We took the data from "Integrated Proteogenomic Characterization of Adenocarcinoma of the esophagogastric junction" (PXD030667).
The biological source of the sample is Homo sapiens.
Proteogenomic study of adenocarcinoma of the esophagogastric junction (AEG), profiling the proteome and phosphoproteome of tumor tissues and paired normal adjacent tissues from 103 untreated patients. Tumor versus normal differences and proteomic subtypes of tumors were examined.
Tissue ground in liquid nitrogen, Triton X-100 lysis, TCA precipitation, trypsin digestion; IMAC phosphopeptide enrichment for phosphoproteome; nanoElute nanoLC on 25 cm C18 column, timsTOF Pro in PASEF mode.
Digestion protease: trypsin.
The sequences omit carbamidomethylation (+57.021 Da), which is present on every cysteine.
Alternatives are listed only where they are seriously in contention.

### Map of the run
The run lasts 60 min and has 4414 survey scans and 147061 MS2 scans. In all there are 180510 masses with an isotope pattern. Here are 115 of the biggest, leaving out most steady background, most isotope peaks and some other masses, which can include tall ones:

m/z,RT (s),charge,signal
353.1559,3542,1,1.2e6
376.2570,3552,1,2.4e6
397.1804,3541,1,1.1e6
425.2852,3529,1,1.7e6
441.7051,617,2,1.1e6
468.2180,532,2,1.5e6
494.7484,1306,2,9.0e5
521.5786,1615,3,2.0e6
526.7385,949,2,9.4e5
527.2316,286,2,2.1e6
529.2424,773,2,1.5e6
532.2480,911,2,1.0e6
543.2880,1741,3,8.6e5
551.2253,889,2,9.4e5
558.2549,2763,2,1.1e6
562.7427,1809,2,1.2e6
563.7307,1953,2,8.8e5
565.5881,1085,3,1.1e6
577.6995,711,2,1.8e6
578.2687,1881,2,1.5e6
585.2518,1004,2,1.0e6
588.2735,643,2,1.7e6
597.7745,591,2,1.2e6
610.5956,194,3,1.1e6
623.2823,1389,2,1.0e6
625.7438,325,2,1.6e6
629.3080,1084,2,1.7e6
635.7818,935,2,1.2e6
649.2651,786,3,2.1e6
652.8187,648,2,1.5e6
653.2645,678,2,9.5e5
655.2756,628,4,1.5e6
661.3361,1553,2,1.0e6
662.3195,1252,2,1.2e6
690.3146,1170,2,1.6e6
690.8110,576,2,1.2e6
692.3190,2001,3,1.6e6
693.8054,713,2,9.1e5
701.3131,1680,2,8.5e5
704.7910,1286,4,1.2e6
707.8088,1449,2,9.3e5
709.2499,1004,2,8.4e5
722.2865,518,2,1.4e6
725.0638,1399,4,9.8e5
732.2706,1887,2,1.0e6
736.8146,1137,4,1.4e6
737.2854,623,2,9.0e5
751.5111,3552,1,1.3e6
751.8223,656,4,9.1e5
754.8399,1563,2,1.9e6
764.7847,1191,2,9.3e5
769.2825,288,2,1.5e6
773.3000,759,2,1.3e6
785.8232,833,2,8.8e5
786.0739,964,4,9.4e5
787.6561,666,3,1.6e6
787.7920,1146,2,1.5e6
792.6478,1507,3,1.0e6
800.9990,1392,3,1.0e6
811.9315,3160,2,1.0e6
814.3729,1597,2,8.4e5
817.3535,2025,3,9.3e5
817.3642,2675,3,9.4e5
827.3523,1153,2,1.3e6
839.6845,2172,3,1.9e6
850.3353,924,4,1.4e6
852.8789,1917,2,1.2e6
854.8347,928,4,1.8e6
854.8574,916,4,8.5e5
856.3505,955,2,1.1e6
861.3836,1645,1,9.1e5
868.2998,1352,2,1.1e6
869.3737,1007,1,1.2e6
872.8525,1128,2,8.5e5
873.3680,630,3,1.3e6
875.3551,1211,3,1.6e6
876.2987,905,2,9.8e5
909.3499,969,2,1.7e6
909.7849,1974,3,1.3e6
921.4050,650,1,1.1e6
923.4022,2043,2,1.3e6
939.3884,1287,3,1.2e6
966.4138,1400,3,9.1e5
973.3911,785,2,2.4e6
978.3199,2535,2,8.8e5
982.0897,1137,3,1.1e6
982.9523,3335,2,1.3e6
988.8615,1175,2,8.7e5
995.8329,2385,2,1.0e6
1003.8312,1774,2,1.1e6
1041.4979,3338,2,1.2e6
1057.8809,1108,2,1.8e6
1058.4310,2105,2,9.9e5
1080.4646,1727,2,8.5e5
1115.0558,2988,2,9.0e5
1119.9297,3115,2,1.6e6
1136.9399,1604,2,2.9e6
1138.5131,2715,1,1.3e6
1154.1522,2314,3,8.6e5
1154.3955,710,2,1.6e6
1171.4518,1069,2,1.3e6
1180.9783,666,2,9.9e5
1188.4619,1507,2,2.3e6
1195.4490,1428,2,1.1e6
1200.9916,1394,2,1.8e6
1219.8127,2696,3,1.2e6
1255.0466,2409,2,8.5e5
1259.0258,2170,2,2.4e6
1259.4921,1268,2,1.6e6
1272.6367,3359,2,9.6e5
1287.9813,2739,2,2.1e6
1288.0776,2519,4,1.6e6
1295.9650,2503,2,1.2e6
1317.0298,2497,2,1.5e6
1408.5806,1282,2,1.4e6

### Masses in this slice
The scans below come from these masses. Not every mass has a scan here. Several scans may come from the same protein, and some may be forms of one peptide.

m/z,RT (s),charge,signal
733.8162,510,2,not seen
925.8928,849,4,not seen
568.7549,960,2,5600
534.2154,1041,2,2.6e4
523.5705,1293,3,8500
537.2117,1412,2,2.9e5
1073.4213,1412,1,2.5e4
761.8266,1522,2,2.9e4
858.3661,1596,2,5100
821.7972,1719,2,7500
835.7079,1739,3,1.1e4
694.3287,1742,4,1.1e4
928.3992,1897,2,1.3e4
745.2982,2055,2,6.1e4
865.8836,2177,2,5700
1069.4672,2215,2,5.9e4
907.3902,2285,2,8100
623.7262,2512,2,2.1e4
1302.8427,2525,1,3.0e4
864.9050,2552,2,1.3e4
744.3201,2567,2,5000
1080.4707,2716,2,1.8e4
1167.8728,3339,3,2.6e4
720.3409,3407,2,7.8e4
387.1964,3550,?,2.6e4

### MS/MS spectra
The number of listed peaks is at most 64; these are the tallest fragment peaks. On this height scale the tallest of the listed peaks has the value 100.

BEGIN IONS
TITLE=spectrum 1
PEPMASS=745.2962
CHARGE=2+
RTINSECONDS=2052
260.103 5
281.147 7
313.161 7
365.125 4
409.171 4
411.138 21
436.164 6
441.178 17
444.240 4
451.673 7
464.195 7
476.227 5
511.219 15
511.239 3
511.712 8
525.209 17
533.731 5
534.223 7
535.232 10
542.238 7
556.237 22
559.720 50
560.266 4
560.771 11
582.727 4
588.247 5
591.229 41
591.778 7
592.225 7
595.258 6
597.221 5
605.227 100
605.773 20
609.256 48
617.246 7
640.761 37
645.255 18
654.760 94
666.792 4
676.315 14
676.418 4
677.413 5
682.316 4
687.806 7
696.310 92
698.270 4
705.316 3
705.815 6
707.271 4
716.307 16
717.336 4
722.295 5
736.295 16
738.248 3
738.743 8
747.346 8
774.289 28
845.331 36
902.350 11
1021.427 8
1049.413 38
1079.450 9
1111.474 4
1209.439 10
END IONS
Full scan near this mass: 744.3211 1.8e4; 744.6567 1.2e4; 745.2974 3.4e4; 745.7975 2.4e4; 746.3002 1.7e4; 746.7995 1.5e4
What each peak is:
m/z 260.103: internal-CV
m/z 281.147: y2
m/z 313.161: b3-98
m/z 365.125: internal-GFC
m/z 411.138: b3
m/z 436.164: internal-AGFC
m/z 441.178: y3
m/z 451.673: b8^2+
m/z 464.195: internal-GFCV
m/z 476.227: b9-98^2+
m/z 525.209: b9^2+
m/z 556.237: b10-98^2+
m/z 588.247: y4
m/z 605.227: b10^2+
m/z 605.773: b11-98^2+
m/z 645.255: b5
m/z 654.760: b11^2+
m/z 676.315: b6-98
m/z 696.310: precursor-98^2+
m/z 716.307: y6
m/z 736.295: precursor-18^2+
m/z 747.346: b7-98
m/z 774.289: b6
m/z 845.331: b7
m/z 902.350: b8
m/z 1021.427: a9
m/z 1049.413: b9
m/z 1079.450: y9
m/z 1111.474: b10-98
m/z 1209.439: b10
Top candidate: SRS[Phospho]PHEAGFCVY
Estimated probability: 0.95

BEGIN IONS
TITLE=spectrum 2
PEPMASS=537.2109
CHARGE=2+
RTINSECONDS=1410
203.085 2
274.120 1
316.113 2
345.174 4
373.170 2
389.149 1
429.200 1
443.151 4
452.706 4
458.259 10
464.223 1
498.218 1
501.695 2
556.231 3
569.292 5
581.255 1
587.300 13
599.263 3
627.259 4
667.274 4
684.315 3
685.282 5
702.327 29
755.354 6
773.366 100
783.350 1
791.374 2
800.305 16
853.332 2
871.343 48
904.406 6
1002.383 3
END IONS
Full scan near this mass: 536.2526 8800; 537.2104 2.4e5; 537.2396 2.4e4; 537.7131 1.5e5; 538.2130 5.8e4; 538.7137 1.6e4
What each peak is:
m/z 203.085: b2
m/z 274.120: b3
m/z 316.113: internal-ADE
m/z 345.174: y3-98
m/z 389.149: b4
m/z 429.200: internal-ADEL
m/z 443.151: y3
m/z 452.706: y8-98^2+
m/z 458.259: y4-98
m/z 501.695: y8^2+
m/z 556.231: y4
m/z 587.300: y5-98
m/z 667.274: y5-18
m/z 685.282: y5
m/z 702.327: y6-98
m/z 773.366: y7-98
m/z 800.305: y6
m/z 853.332: y7-18
m/z 871.343: y7
m/z 904.406: y8-98
m/z 1002.383: y8
Top candidate: AMADELS[Phospho]EK
Estimated probability: 0.99

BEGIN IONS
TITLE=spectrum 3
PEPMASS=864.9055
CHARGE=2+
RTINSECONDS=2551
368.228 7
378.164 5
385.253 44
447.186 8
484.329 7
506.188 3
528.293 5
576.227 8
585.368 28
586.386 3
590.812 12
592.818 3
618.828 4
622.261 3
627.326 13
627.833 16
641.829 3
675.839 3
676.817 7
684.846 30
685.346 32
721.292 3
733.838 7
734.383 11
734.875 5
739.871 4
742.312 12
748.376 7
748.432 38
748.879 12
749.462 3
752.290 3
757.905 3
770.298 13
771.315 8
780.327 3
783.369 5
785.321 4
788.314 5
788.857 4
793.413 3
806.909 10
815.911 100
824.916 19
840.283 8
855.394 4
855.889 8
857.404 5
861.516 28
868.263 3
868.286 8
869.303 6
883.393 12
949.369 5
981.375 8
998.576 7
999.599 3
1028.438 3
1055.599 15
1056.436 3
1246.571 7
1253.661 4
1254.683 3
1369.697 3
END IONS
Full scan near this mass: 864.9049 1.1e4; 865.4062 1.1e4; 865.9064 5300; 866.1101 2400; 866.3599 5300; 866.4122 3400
What each peak is:
m/z 368.228: y3-17
m/z 378.164: b3
m/z 385.253: y3
m/z 447.186: b4-98
m/z 484.329: y4
m/z 528.293: y9^2+
m/z 576.227: b5-98
m/z 585.368: y5
m/z 592.818: y10^2+
m/z 627.326: y11-98^2+
m/z 627.833: y11-98^2+ 13C
m/z 684.846: y12-98^2+
m/z 685.346: y12-98^2+ 13C
m/z 721.292: b12^2+
m/z 733.838: y12^2+
m/z 734.383: y13-98^2+
m/z 748.432: y6
m/z 770.298: b7-98
m/z 783.369: y13^2+
m/z 815.911: precursor-98^2+
m/z 855.889: precursor-18^2+
m/z 861.516: y7
m/z 868.286: b7
m/z 883.393: b8-98
m/z 981.375: b8
m/z 998.576: y8
m/z 1055.599: y9
m/z 1246.571: b11-98
m/z 1253.661: y11-98
Top candidate: YVDS[Phospho]EGHLYTVPIR
Estimated probability: 0.99

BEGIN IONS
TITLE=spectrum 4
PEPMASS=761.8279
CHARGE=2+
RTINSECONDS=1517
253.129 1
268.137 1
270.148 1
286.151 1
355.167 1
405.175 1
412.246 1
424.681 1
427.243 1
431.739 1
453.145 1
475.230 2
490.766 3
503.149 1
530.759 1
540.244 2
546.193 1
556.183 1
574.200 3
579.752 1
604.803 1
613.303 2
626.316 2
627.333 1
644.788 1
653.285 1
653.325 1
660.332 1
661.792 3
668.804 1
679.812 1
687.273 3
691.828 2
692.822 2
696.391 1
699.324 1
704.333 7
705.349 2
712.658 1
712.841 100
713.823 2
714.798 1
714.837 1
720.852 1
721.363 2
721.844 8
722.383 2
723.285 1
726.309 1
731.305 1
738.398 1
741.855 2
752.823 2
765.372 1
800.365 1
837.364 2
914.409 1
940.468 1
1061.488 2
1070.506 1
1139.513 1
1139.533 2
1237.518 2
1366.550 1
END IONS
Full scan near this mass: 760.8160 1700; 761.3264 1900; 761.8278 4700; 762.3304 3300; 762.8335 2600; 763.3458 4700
What each peak is: nothing assigned
Top candidate: no reliable match

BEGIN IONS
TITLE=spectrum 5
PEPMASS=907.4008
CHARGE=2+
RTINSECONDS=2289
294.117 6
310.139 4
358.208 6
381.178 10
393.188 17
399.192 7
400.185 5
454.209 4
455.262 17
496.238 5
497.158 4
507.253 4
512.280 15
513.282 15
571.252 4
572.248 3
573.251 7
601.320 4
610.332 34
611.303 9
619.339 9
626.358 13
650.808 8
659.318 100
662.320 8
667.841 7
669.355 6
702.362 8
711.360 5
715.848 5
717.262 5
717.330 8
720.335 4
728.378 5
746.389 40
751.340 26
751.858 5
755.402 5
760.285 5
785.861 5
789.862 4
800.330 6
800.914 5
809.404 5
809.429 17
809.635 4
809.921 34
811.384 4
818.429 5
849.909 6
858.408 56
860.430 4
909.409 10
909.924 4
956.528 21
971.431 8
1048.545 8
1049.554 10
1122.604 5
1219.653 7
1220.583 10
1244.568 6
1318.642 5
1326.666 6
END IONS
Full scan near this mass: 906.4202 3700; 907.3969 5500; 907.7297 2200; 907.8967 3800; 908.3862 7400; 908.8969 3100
What each peak is:
m/z 310.139: internal-DPP
m/z 358.208: y3
m/z 455.262: y4
m/z 496.238: b5-98
m/z 497.158: b4
m/z 512.280: y5
m/z 513.282: y10-98^2+
m/z 572.248: internal-PPS[Phospho]PL
m/z 610.332: y12-98^2+
m/z 650.808: y12-17^2+
m/z 659.318: y12^2+
m/z 667.841: y13-98^2+
m/z 746.389: y7
m/z 751.340: y14-98^2+
m/z 760.285: b7-98
m/z 800.330: y14^2+
m/z 858.408: precursor-98^2+
m/z 956.528: y9
m/z 1122.604: y11-98
m/z 1219.653: y12-98
m/z 1220.583: y11
Top candidate: TLS[Phospho]DPPS[Phospho]PLPHGPPNK
Estimated probability: 0.98

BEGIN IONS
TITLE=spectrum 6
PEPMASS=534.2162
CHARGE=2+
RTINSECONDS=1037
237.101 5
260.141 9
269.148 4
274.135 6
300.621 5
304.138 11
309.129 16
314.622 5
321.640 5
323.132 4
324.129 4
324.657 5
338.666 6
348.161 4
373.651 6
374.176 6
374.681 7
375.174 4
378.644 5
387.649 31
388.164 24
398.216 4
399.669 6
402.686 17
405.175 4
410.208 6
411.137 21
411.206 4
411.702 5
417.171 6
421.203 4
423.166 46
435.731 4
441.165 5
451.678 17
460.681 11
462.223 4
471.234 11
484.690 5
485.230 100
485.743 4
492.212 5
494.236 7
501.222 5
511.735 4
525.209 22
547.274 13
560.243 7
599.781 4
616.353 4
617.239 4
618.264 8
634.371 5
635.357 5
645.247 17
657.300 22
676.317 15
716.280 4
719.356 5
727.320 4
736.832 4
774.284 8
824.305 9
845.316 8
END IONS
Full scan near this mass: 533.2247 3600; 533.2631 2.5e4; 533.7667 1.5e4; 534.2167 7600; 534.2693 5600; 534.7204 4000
Relative to scan 1, this peptide measures about 422.16 Da lighter. Shared peaks include scan 1's b3, b5, b6, b7 and b8^2+. Moved by the same mass: scan 1's y9 to 657.300 (y6 here).
What each peak is:
m/z 274.135: b5-98^2+
m/z 323.132: b5^2+
m/z 338.666: b6-98^2+
m/z 374.176: b7-98^2+
m/z 378.644: b6-18^2+
m/z 387.649: b6^2+
m/z 402.686: b8-98^2+
m/z 405.175: y4-18
m/z 410.208: b4-98
m/z 411.137: b3
m/z 423.166: b7^2+
m/z 451.678: b8^2+
m/z 485.230: precursor-98^2+
m/z 525.209: precursor-18^2+
m/z 547.274: b5-98
m/z 560.243: y5
m/z 645.247: b5
m/z 657.300: y6
m/z 676.317: b6-98
m/z 774.284: b6
m/z 824.305: y7
m/z 845.316: b7
Top candidate: SRS[Phospho]PHEAGF
Estimated probability: 0.90
Alternative assignments: S[Phospho]RSPHEAGF (0.05)
Same sequence; the site is what is uncertain.

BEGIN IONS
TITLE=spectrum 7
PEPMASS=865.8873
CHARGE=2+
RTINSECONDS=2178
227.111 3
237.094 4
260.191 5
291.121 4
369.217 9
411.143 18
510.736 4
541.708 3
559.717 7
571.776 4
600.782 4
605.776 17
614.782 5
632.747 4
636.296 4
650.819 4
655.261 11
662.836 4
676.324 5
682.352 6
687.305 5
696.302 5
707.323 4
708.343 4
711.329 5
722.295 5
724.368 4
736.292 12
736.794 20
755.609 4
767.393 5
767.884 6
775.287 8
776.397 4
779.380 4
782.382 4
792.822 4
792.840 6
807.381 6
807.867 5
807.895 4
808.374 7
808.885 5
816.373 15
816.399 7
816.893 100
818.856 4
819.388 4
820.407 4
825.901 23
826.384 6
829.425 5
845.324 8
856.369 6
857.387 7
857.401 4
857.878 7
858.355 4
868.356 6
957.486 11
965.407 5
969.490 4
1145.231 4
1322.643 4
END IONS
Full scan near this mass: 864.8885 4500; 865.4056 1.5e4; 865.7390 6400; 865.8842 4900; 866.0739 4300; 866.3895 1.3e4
Compared with scan 1, this peptide measures about 241.18 Da heavier. Shared peaks include that scan's b3 and b7. Moved by the same mass: that scan's y3 to 682.352 (y5 here), y4 to 829.425 (y6 here), y6 to 957.486 (y8 here).
What each peak is:
m/z 227.111: b2-17
m/z 411.143: b3
m/z 605.776: b11-98^2+
m/z 676.324: b6-98
m/z 682.352: y5
m/z 687.305: b12-98^2+
m/z 736.292: b12^2+
m/z 736.794: b12^2+ 13C
m/z 792.840: b13^2+
m/z 816.893: precursor-98^2+
m/z 829.425: y6
m/z 845.324: b7
m/z 857.387: precursor-17^2+
m/z 957.486: y8
Top candidate: SRS[Phospho]PHEAGFCVYLK
Estimated probability: 0.55
Alternative assignments: S[Phospho]RSPHEAGFCVYLK (0.45)
Same sequence; the site is what is uncertain.

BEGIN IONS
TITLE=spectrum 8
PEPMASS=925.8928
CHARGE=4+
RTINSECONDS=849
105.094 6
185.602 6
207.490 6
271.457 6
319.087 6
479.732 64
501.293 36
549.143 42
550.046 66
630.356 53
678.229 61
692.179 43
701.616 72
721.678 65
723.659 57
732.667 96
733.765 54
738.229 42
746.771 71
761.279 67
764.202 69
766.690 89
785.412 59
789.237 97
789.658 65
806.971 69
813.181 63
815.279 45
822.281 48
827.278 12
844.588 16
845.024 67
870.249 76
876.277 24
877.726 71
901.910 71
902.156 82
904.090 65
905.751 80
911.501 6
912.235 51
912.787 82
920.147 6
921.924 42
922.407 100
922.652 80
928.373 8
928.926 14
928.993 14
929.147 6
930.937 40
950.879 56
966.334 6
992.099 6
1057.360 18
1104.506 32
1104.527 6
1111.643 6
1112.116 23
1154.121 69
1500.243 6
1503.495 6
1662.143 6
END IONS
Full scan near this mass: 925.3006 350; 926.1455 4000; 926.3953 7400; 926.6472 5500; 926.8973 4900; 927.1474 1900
What each peak is: nothing assigned
Top candidate: no peptide assigned

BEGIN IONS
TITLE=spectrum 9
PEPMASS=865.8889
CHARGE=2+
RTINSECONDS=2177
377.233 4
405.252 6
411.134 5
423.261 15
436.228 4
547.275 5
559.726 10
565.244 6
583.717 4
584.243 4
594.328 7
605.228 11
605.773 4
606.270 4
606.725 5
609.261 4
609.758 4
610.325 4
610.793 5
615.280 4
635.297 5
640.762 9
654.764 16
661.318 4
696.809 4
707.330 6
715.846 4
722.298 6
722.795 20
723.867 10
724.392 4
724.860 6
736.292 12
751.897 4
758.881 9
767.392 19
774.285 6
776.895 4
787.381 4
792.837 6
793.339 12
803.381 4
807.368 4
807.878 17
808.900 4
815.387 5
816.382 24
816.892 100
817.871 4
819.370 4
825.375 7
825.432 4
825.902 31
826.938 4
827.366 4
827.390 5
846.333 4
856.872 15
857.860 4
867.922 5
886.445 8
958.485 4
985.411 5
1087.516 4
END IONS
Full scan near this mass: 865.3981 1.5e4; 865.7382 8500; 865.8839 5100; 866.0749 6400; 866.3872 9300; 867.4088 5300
Relative to scan 1, this peptide measures about 241.19 Da heavier. The peaks in common include scan 1's b3, b6, b10^2+ and b11^2+.
What each peak is:
m/z 405.252: y3-18
m/z 411.134: b3
m/z 423.261: y3
m/z 547.275: b5-98
m/z 605.228: b10^2+
m/z 605.773: b11-98^2+
m/z 606.270: b11-98^2+ 13C
m/z 654.764: b11^2+
m/z 736.292: b12^2+
m/z 774.285: b6
m/z 792.837: b13^2+
m/z 816.892: precursor-98^2+
m/z 856.872: precursor-18^2+
m/z 886.445: y7
Top candidate: SRS[Phospho]PHEAGFCVYLK
Estimated probability: 0.70
Alternative assignments: S[Phospho]RSPHEAGFCVYLK (0.25)
Same sequence; the site is what is uncertain.

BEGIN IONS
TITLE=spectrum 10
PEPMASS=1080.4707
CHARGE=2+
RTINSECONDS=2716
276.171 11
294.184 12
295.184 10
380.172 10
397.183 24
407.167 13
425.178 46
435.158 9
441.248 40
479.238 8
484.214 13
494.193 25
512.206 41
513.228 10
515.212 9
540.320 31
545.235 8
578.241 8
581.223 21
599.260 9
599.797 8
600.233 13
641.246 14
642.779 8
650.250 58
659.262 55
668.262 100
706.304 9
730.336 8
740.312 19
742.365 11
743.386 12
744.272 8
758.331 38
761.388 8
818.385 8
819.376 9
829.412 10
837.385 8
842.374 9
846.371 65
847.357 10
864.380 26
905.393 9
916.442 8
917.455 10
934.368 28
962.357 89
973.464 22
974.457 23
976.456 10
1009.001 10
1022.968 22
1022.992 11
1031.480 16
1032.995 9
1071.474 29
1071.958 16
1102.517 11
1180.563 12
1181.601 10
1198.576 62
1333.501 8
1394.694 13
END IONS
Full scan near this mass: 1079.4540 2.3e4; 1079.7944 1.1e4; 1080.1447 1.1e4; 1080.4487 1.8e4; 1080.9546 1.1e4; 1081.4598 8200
What each peak is:
m/z 276.171: y2-18
m/z 294.184: y2
m/z 397.183: a4
m/z 407.167: b4-18
m/z 425.178: b4
m/z 441.248: y3
m/z 484.214: a5
m/z 494.193: b5-18
m/z 512.206: b5
m/z 540.320: y4
m/z 581.223: b6-18
m/z 599.797: y11^2+
m/z 668.262: b7-98
m/z 829.412: y7
m/z 864.380: b9-98
m/z 916.442: y8
m/z 934.368: a9
m/z 962.357: b9
m/z 973.464: y9
m/z 1031.480: precursor-98^2+
m/z 1071.474: precursor-18^2+
m/z 1071.958: precursor-17^2+
m/z 1180.563: y11-18
m/z 1198.576: y11
m/z 1394.694: y13
Top candidate: [Acetyl]-ASSHSSS[Phospho]PVPQGSSSDVFFK
Estimated probability: 0.60
Alternative assignments: [Acetyl]-ASSHSS[Phospho]SPVPQGSSSDVFFK (0.40)
Same sequence; the site is what is uncertain.

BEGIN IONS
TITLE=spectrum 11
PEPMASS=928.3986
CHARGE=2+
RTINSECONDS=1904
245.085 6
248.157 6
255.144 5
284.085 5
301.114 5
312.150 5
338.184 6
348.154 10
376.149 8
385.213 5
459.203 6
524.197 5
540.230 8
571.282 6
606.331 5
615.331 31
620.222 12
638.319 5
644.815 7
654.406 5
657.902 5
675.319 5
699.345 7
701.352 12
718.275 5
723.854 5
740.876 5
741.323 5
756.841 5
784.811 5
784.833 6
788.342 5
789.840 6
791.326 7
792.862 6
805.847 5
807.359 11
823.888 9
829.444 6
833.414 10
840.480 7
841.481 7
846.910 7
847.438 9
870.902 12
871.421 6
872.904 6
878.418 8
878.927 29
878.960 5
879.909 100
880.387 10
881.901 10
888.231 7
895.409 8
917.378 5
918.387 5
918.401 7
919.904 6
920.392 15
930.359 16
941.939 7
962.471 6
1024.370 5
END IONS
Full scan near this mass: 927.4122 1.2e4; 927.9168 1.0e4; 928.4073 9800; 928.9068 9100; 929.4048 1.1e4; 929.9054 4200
What each peak is:
m/z 248.157: y2
m/z 385.213: y3
m/z 540.230: b5-98
m/z 571.282: y5
m/z 741.323: y12-17^2+
m/z 805.847: y13-17^2+
m/z 833.414: y7
m/z 919.904: precursor-17^2+
Top candidate: [Acetyl]-ADELS[Phospho]EKQVYDAHTK
Estimated probability: 0.90

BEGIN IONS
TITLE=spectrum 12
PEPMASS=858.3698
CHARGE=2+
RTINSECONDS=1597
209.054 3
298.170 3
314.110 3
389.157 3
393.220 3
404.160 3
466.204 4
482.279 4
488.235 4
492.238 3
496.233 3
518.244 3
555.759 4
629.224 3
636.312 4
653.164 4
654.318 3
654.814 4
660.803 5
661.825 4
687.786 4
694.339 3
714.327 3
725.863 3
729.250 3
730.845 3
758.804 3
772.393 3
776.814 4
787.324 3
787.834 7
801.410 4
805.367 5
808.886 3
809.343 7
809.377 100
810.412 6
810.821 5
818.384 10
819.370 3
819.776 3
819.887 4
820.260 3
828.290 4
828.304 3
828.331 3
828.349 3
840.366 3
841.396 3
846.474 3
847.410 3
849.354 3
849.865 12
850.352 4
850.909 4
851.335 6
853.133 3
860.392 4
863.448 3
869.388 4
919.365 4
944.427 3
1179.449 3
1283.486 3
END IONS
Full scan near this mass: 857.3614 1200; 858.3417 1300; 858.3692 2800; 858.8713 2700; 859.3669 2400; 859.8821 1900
What each peak is:
m/z 393.220: y3
m/z 555.759: b12-98^2+
m/z 636.312: y5
m/z 714.327: b7-98
m/z 809.377: precursor-98^2+
m/z 847.410: y8
m/z 849.354: precursor-18^2+
m/z 849.865: precursor-17^2+
m/z 851.335: b8-18
m/z 944.427: y10-17
Top candidate: RASLS[Phospho]CGGPGGQDFAR
Estimated probability: 0.70
Alternative assignments: RAS[Phospho]LSCGGPGGQDFAR (0.20)
Same sequence; the site is what is uncertain.

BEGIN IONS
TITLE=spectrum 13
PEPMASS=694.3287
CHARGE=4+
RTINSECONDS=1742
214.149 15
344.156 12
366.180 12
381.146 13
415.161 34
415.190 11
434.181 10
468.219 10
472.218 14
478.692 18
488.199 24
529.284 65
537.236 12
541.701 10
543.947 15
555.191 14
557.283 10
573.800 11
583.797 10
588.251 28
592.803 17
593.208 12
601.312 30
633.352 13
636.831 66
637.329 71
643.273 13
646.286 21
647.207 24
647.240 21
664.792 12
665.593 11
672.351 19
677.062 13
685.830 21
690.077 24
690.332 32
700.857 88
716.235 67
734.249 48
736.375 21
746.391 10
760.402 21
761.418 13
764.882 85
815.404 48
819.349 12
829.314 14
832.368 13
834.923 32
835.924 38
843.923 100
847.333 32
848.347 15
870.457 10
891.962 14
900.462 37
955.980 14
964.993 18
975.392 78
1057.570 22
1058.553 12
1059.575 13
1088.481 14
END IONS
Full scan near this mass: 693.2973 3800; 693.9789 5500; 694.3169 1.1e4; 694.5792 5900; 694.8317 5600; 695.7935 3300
What each peak is:
m/z 381.146: b4-98
m/z 415.161: b8-18^2+
m/z 488.199: b9^2+
m/z 529.284: y9^2+
m/z 543.947: y17^3+
m/z 592.803: y11-17^2+
m/z 601.312: y11^2+
m/z 633.352: y5
m/z 636.831: y12^2+
m/z 637.329: y12^2+ 13C
m/z 643.273: b13-18^2+
m/z 647.207: b6
m/z 672.351: y13^2+
m/z 690.077: precursor-17^4+
m/z 690.332: precursor-17^4+ 13C
m/z 700.857: y14^2+
m/z 716.235: b7-18
m/z 734.249: b7
m/z 736.375: y15^2+
m/z 761.418: y6
m/z 764.882: y16^2+
m/z 815.404: y17^2+
m/z 829.314: b8-18
m/z 834.923: y18-18^2+
m/z 843.923: y18^2+
m/z 847.333: b8
m/z 891.962: y19-17^2+
m/z 900.462: y19^2+
m/z 955.980: y20-17^2+
m/z 975.392: b9
m/z 1057.570: y9
m/z 1088.481: b10
Top candidate: SHSS[Phospho]PASLQLGTGAGAAGSPAQQHAHLR
Estimated probability: 0.70
Alternative assignments: SHS[Phospho]SPASLQLGTGAGAAGSPAQQHAHLR (0.20); S[Phospho]HSSPASLQLGTGAGAAGSPAQQHAHLR (0.10)
Same sequence; the site is what is uncertain.

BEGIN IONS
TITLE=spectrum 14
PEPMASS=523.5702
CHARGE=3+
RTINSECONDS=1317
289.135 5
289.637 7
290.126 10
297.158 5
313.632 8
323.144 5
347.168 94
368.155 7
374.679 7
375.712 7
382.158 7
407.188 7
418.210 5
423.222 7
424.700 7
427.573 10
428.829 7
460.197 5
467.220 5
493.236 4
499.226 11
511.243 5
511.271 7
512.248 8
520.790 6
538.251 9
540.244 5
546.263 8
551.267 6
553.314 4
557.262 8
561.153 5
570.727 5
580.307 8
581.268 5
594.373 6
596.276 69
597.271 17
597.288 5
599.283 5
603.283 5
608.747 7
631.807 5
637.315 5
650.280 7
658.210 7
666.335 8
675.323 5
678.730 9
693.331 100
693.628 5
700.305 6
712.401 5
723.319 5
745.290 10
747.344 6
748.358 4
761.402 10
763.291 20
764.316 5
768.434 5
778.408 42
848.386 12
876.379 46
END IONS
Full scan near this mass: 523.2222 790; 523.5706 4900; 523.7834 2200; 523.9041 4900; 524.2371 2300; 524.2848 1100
What each peak is: nothing assigned
Top candidate: no confident match

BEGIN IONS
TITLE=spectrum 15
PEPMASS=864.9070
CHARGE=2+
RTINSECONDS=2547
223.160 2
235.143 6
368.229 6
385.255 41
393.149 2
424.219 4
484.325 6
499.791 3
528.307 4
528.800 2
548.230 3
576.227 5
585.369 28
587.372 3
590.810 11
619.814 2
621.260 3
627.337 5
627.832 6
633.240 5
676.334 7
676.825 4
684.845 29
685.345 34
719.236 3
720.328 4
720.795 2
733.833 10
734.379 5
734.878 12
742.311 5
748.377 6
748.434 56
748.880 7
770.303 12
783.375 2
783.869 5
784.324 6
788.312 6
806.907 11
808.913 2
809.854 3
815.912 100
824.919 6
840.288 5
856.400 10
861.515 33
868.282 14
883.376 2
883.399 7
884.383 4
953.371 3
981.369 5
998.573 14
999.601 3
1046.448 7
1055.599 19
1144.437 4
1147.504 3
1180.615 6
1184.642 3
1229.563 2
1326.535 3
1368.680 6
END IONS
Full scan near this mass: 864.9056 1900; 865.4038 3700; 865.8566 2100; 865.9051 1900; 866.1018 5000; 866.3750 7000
The same precursor as scan 3 and at about the same time. The peaks in common include scan 3's y4, y5, y6, y7, y8, y9, y12^2+ and y13^2+.
What each peak is:
m/z 235.143: a2
m/z 368.229: y3-17
m/z 385.255: y3
m/z 484.325: y4
m/z 499.791: y8^2+
m/z 528.307: y9^2+
m/z 576.227: b5-98
m/z 585.369: y5
m/z 627.337: y11-98^2+
m/z 633.240: b6-98
m/z 676.334: y11^2+
m/z 684.845: y12-98^2+
m/z 685.345: y12-98^2+ 13C
m/z 733.833: y12^2+
m/z 734.379: y13-98^2+
m/z 748.434: y6
m/z 770.303: b7-98
m/z 783.375: y13^2+
m/z 815.912: precursor-98^2+
m/z 840.288: a7
m/z 856.400: precursor-17^2+
m/z 861.515: y7
m/z 868.282: b7
m/z 883.399: b8-98
m/z 953.371: a8
m/z 981.369: b8
m/z 998.573: y8
m/z 1046.448: b9-98
m/z 1055.599: y9
m/z 1144.437: b9
m/z 1147.504: b10-98
m/z 1184.642: y10
m/z 1326.535: b11-18
m/z 1368.680: y12-98
Top candidate: YVDS[Phospho]EGHLYTVPIR
Estimated probability: 0.99

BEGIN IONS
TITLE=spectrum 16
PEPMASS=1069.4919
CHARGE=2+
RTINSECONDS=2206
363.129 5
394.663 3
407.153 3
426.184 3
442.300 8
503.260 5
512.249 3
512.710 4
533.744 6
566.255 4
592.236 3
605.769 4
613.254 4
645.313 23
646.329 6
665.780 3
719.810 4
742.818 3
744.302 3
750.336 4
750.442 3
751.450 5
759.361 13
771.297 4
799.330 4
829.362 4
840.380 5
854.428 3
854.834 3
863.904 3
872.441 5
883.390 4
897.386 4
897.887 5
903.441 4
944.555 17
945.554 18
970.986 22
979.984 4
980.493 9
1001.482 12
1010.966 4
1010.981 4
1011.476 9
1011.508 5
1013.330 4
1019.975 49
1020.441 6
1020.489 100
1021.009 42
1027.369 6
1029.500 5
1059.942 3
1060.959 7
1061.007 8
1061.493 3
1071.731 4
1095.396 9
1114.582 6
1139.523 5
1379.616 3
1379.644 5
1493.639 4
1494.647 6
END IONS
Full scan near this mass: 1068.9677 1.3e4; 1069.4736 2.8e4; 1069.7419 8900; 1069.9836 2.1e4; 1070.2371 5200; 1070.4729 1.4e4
What each peak is:
m/z 645.313: y6
m/z 759.361: y7
m/z 854.428: y8-18
m/z 872.441: y8
m/z 883.390: y15^2+
m/z 1001.482: y9
m/z 1020.489: precursor-98^2+
m/z 1060.959: precursor-17^2+
m/z 1114.582: y10
m/z 1379.616: b11
m/z 1493.639: b12
m/z 1494.647: b12 13C
Top candidate: RDTQS[Phospho]NELIEINPQSEGK
Estimated probability: 0.70
Alternative assignments: RDT[Phospho]QSNELIEINPQSEGK (0.20)
Same sequence; the site is what is uncertain.

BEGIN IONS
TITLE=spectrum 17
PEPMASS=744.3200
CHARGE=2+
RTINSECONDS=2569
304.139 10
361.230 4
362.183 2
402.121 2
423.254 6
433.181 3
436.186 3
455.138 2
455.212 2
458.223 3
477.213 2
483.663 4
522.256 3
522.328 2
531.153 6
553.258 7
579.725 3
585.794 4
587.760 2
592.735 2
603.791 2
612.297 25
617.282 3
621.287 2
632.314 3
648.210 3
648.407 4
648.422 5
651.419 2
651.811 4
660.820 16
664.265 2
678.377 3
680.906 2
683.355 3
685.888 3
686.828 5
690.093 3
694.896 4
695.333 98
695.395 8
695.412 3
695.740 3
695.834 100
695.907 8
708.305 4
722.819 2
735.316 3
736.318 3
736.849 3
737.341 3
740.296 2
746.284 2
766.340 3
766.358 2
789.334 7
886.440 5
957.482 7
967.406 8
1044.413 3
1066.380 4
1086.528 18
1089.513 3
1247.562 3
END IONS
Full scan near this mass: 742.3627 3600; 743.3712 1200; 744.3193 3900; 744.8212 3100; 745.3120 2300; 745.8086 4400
What each peak is:
m/z 304.139: b3-98
m/z 402.121: b3
m/z 423.254: y3
m/z 433.181: b4-98
m/z 483.663: b8^2+
m/z 522.328: y4
m/z 531.153: b4
m/z 603.791: y10-17^2+
m/z 612.297: y10^2+
m/z 651.811: y11-18^2+
m/z 660.820: y11^2+
m/z 695.333: precursor-98^2+
m/z 708.305: b7-98
m/z 735.316: precursor-18^2+
m/z 886.440: y7
m/z 957.482: y8
m/z 967.406: b9-98
m/z 1086.528: y9
Top candidate: S[Phospho]PHEAGFCVYLK
Estimated probability: 0.99

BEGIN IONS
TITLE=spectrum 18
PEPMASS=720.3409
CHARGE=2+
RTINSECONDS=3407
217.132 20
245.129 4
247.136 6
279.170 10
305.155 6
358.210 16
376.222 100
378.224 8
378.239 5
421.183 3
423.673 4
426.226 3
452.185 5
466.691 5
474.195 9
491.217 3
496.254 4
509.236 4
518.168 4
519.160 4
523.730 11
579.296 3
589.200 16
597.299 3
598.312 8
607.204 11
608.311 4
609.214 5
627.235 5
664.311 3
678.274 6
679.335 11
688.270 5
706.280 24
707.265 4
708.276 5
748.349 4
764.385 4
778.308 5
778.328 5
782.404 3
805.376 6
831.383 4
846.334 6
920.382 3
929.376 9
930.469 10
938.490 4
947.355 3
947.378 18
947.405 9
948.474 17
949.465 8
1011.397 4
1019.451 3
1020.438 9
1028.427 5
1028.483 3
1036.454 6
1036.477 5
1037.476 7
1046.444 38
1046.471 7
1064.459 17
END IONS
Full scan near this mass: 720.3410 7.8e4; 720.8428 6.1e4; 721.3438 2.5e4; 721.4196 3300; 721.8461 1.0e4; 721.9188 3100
What each peak is: nothing assigned
Top candidate: unidentified

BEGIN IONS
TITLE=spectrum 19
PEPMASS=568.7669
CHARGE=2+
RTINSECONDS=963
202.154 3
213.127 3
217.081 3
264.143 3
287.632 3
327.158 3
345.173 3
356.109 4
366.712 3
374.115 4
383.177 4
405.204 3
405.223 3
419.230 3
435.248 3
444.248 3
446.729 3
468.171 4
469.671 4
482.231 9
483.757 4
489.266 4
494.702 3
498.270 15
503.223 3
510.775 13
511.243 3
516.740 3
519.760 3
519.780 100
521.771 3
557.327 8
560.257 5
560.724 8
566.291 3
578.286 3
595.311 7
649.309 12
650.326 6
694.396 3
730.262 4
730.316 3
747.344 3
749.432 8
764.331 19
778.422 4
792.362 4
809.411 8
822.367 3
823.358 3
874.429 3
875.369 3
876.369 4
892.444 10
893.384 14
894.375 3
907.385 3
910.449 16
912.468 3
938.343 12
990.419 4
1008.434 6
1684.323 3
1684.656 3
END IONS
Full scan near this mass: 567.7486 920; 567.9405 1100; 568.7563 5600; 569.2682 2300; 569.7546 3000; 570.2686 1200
What each peak is:
m/z 202.154: a2
m/z 217.081: internal-TD
m/z 327.158: b3-18
m/z 345.173: b3
m/z 405.204: y7-98^2+
m/z 444.248: y4-98
m/z 446.729: b8-98^2+
m/z 482.231: b4
m/z 519.780: precursor-98^2+
m/z 557.327: y5-98
m/z 560.257: precursor-17^2+
m/z 578.286: b5-17
m/z 595.311: b5
m/z 792.362: y6
m/z 809.411: y7-98
m/z 892.444: b8-98
m/z 907.385: y7
m/z 910.449: y8-98
m/z 990.419: b8
m/z 1008.434: y8
Top candidate: KTDHLS[Phospho]LDK
Estimated probability: 0.99

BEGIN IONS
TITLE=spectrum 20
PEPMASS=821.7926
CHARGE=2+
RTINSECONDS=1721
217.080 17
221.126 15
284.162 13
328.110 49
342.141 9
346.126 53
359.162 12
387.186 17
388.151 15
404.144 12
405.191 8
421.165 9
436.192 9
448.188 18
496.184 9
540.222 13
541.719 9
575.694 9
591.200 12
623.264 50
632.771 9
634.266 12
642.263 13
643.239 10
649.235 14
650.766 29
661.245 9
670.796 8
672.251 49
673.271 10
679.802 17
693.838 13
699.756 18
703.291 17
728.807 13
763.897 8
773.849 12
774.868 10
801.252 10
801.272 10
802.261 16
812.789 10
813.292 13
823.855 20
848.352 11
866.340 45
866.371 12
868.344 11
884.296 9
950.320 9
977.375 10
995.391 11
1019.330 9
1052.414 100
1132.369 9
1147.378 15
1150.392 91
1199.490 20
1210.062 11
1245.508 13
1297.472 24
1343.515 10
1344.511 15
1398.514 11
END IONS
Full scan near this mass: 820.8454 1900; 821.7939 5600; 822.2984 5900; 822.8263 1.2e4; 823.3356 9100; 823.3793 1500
What each peak is:
m/z 217.080: a2
m/z 328.110: b3-18
m/z 346.126: b3
m/z 387.186: y3-18
m/z 405.191: y3
m/z 575.694: y9^2+
m/z 634.266: y5
m/z 649.235: y10^2+
m/z 650.766: y11-98^2+
m/z 661.245: b6-18
m/z 699.756: y11^2+
m/z 703.291: y6-98
m/z 801.272: y6
m/z 812.789: precursor-18^2+
m/z 813.292: precursor-17^2+
m/z 866.340: y7-98
m/z 995.391: y8-98
m/z 1052.414: y9-98
m/z 1132.369: y9-18
m/z 1150.392: y9
m/z 1199.490: y10-98
m/z 1297.472: y10
m/z 1398.514: y11
Top candidate: DETFGEYS[Phospho]DNEEK
Estimated probability: 0.99

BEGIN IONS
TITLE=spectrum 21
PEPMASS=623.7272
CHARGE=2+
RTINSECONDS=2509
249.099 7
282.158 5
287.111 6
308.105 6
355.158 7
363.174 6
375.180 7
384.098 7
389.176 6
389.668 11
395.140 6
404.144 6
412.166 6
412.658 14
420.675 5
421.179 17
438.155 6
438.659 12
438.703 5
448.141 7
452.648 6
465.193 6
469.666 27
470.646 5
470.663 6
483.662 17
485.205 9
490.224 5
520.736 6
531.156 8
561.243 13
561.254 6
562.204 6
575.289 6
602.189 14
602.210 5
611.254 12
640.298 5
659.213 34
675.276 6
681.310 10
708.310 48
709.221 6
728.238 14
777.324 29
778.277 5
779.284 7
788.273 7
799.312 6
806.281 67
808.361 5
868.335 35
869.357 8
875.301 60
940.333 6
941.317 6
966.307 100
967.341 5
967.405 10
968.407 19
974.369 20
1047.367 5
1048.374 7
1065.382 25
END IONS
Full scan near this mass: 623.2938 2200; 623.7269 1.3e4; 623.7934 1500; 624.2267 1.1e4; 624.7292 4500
Against scan 1, the neutral mass is about 243.14 Da lighter. Shifted by that mass: that scan's b6 to 531.156 (b4 here), b7 to 602.189 (b5 here), b8 to 659.213 (b6 here), b9 to 806.281 (b7 here), b10 to 966.307 (b8 here).
What each peak is:
m/z 308.105: internal-FC
m/z 384.098: b3-18
m/z 483.662: b8^2+
m/z 531.156: b4
m/z 561.243: b6-98
m/z 602.189: b5
m/z 659.213: b6
m/z 708.310: b7-98
m/z 788.273: b7-18
m/z 806.281: b7
m/z 868.335: b8-98
m/z 966.307: b8
m/z 967.405: b9-98
m/z 1047.367: b9-18
m/z 1048.374: b9-18 13C
m/z 1065.382: b9
Top candidate: S[Phospho]PHEAGFCVY
Estimated probability: 0.99

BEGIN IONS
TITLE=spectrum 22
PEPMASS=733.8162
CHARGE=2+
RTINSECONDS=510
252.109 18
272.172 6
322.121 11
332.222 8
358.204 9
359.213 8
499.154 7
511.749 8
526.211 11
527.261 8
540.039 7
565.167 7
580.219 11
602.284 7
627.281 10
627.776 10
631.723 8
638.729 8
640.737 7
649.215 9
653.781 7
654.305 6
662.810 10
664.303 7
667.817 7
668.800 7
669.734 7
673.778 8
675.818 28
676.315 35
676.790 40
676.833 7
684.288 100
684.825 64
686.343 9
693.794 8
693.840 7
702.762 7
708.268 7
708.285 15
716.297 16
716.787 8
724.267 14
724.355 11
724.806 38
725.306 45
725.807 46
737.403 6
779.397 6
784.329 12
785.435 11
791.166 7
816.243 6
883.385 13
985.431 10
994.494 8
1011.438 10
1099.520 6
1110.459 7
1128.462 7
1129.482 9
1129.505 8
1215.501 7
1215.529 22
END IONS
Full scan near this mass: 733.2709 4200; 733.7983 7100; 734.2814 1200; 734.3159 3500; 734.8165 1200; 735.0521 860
What each peak is:
m/z 252.109: b2
m/z 322.121: b3-17
m/z 358.204: y3
m/z 676.790: y13^2+
m/z 684.825: precursor-98^2+
m/z 686.343: y7-98
m/z 724.806: precursor-18^2+
m/z 725.306: precursor-17^2+
m/z 725.807: precursor-17^2+ 13C
m/z 784.329: y7
m/z 883.385: y8
m/z 1011.438: b11-98
m/z 1215.529: y12
Top candidate: NHSSGTVSATS[Phospho]PNK
Estimated probability: 0.50
Alternative assignments: NHSSGTVS[Phospho]ATSPNK (0.25); NHSSGTVSAT[Phospho]SPNK (0.10)
Same sequence; the site is what is uncertain.

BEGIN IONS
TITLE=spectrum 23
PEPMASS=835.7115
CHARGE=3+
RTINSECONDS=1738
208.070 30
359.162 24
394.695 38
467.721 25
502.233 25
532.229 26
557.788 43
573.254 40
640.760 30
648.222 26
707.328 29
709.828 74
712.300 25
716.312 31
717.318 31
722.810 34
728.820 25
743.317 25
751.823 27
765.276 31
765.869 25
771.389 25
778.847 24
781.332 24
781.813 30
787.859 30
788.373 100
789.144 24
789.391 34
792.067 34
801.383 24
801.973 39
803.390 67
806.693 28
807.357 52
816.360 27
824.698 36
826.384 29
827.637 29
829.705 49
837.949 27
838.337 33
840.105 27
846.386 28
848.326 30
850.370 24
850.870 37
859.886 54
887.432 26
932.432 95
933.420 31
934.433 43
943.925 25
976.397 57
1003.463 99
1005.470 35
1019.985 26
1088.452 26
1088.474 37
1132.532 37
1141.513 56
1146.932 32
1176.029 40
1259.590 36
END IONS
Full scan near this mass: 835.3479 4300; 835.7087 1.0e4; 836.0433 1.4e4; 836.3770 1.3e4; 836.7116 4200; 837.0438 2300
What each peak is:
m/z 394.695: y7^2+
m/z 502.233: y10^2+
m/z 573.254: b11^2+
m/z 716.312: b15^2+
m/z 743.317: b16-17^2+
m/z 751.823: b16^2+
m/z 765.869: y17^2+
m/z 778.847: b17-17^2+
m/z 788.373: y7
m/z 807.357: b18-17^2+
m/z 829.705: precursor-18^3+
m/z 850.370: b19-18^2+
m/z 850.870: b19-17^2+
m/z 932.432: y9
m/z 934.433: b21-18^2+
m/z 1003.463: y10
m/z 1005.470: y22-17^2+
m/z 1088.474: b10
m/z 1259.590: y14
Top candidate: S[Phospho]HSSPASLQLGTGAGAAGSPAQQHAH
Estimated probability: 0.35
Alternative assignments: SHSS[Phospho]PASLQLGTGAGAAGSPAQQHAH (0.30); SHS[Phospho]SPASLQLGTGAGAAGSPAQQHAH (0.10); SHSSPAS[Phospho]LQLGTGAGAAGSPAQQHAH (0.05)
Same sequence; the site is what is uncertain.

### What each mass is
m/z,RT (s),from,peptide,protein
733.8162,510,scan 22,NHSSGTVSATS[Phospho]PNK (site uncertain),HBP1
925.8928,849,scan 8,unknown,-
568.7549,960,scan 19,KTDHLS[Phospho]LDK,ASAP1
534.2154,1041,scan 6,SRS[Phospho]PHEAGF (site uncertain),RBM12
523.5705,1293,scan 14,unknown,-
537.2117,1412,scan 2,AMADELS[Phospho]EK,CAV1
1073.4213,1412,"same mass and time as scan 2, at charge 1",AMADELS[Phospho]EK,CAV1
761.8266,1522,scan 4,unknown,-
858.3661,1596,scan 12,RASLS[Phospho]CGGPGGQDFAR (site uncertain),HBP1
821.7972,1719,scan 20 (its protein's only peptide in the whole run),DETFGEYS[Phospho]DNEEK,L1CAM (or a close relative) (rests on one peptide)
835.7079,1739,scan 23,S[Phospho]HSSPASLQLGTGAGAAGSPAQQHAH (only a guess),"WWTR1, if the peptide is right"
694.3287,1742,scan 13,SHSS[Phospho]PASLQLGTGAGAAGSPAQQHAHLR (site uncertain),WWTR1
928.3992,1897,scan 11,[Acetyl]-ADELS[Phospho]EKQVYDAHTK,CAV1
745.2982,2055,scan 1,SRS[Phospho]PHEAGFCVY,RBM12
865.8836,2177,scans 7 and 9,SRS[Phospho]PHEAGFCVYLK (site uncertain),RBM12
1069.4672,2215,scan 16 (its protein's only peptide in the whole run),RDTQS[Phospho]NELIEINPQSEGK (site uncertain),COL16A1 (rests on one peptide)
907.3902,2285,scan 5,TLS[Phospho]DPPS[Phospho]PLPHGPPNK,ASAP1
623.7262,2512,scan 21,S[Phospho]PHEAGFCVY,RBM12
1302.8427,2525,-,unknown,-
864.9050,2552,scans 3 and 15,YVDS[Phospho]EGHLYTVPIR,CAV1
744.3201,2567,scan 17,S[Phospho]PHEAGFCVYLK,RBM12
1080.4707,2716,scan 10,[Acetyl]-ASSHSSS[Phospho]PVPQGSSSDVFFK (site uncertain),VPS54
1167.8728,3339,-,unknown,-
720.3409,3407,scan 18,unknown,-
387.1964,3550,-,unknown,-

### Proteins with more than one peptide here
- Scans 1, 6, 7, 9, 17 and 21: 5 peptides of RNA-binding protein 12 (RBM12, Q9NTZ6). These scans cover residues 422-435 of its 932 residues.
- Scans 2, 3, 11 and 15: 3 peptides of Caveolin-1 (CAV1, Q03135). These scans cover residues 6-19 and 31-47 of its 178 residues.
- Scans 5 and 19: 2 peptides of Arf-GAP with SH3 domain, ANK repeat and PH domain-containing protein 1 (ASAP1, Q9ULH1). These scans cover residues 837-852 and 905-913 of its 1129 residues.
- Scans 12 and 22: 2 peptides of HMG box-containing protein 1 (HBP1, O60381). These scans cover residues 378-393 and 420-433 of its 514 residues.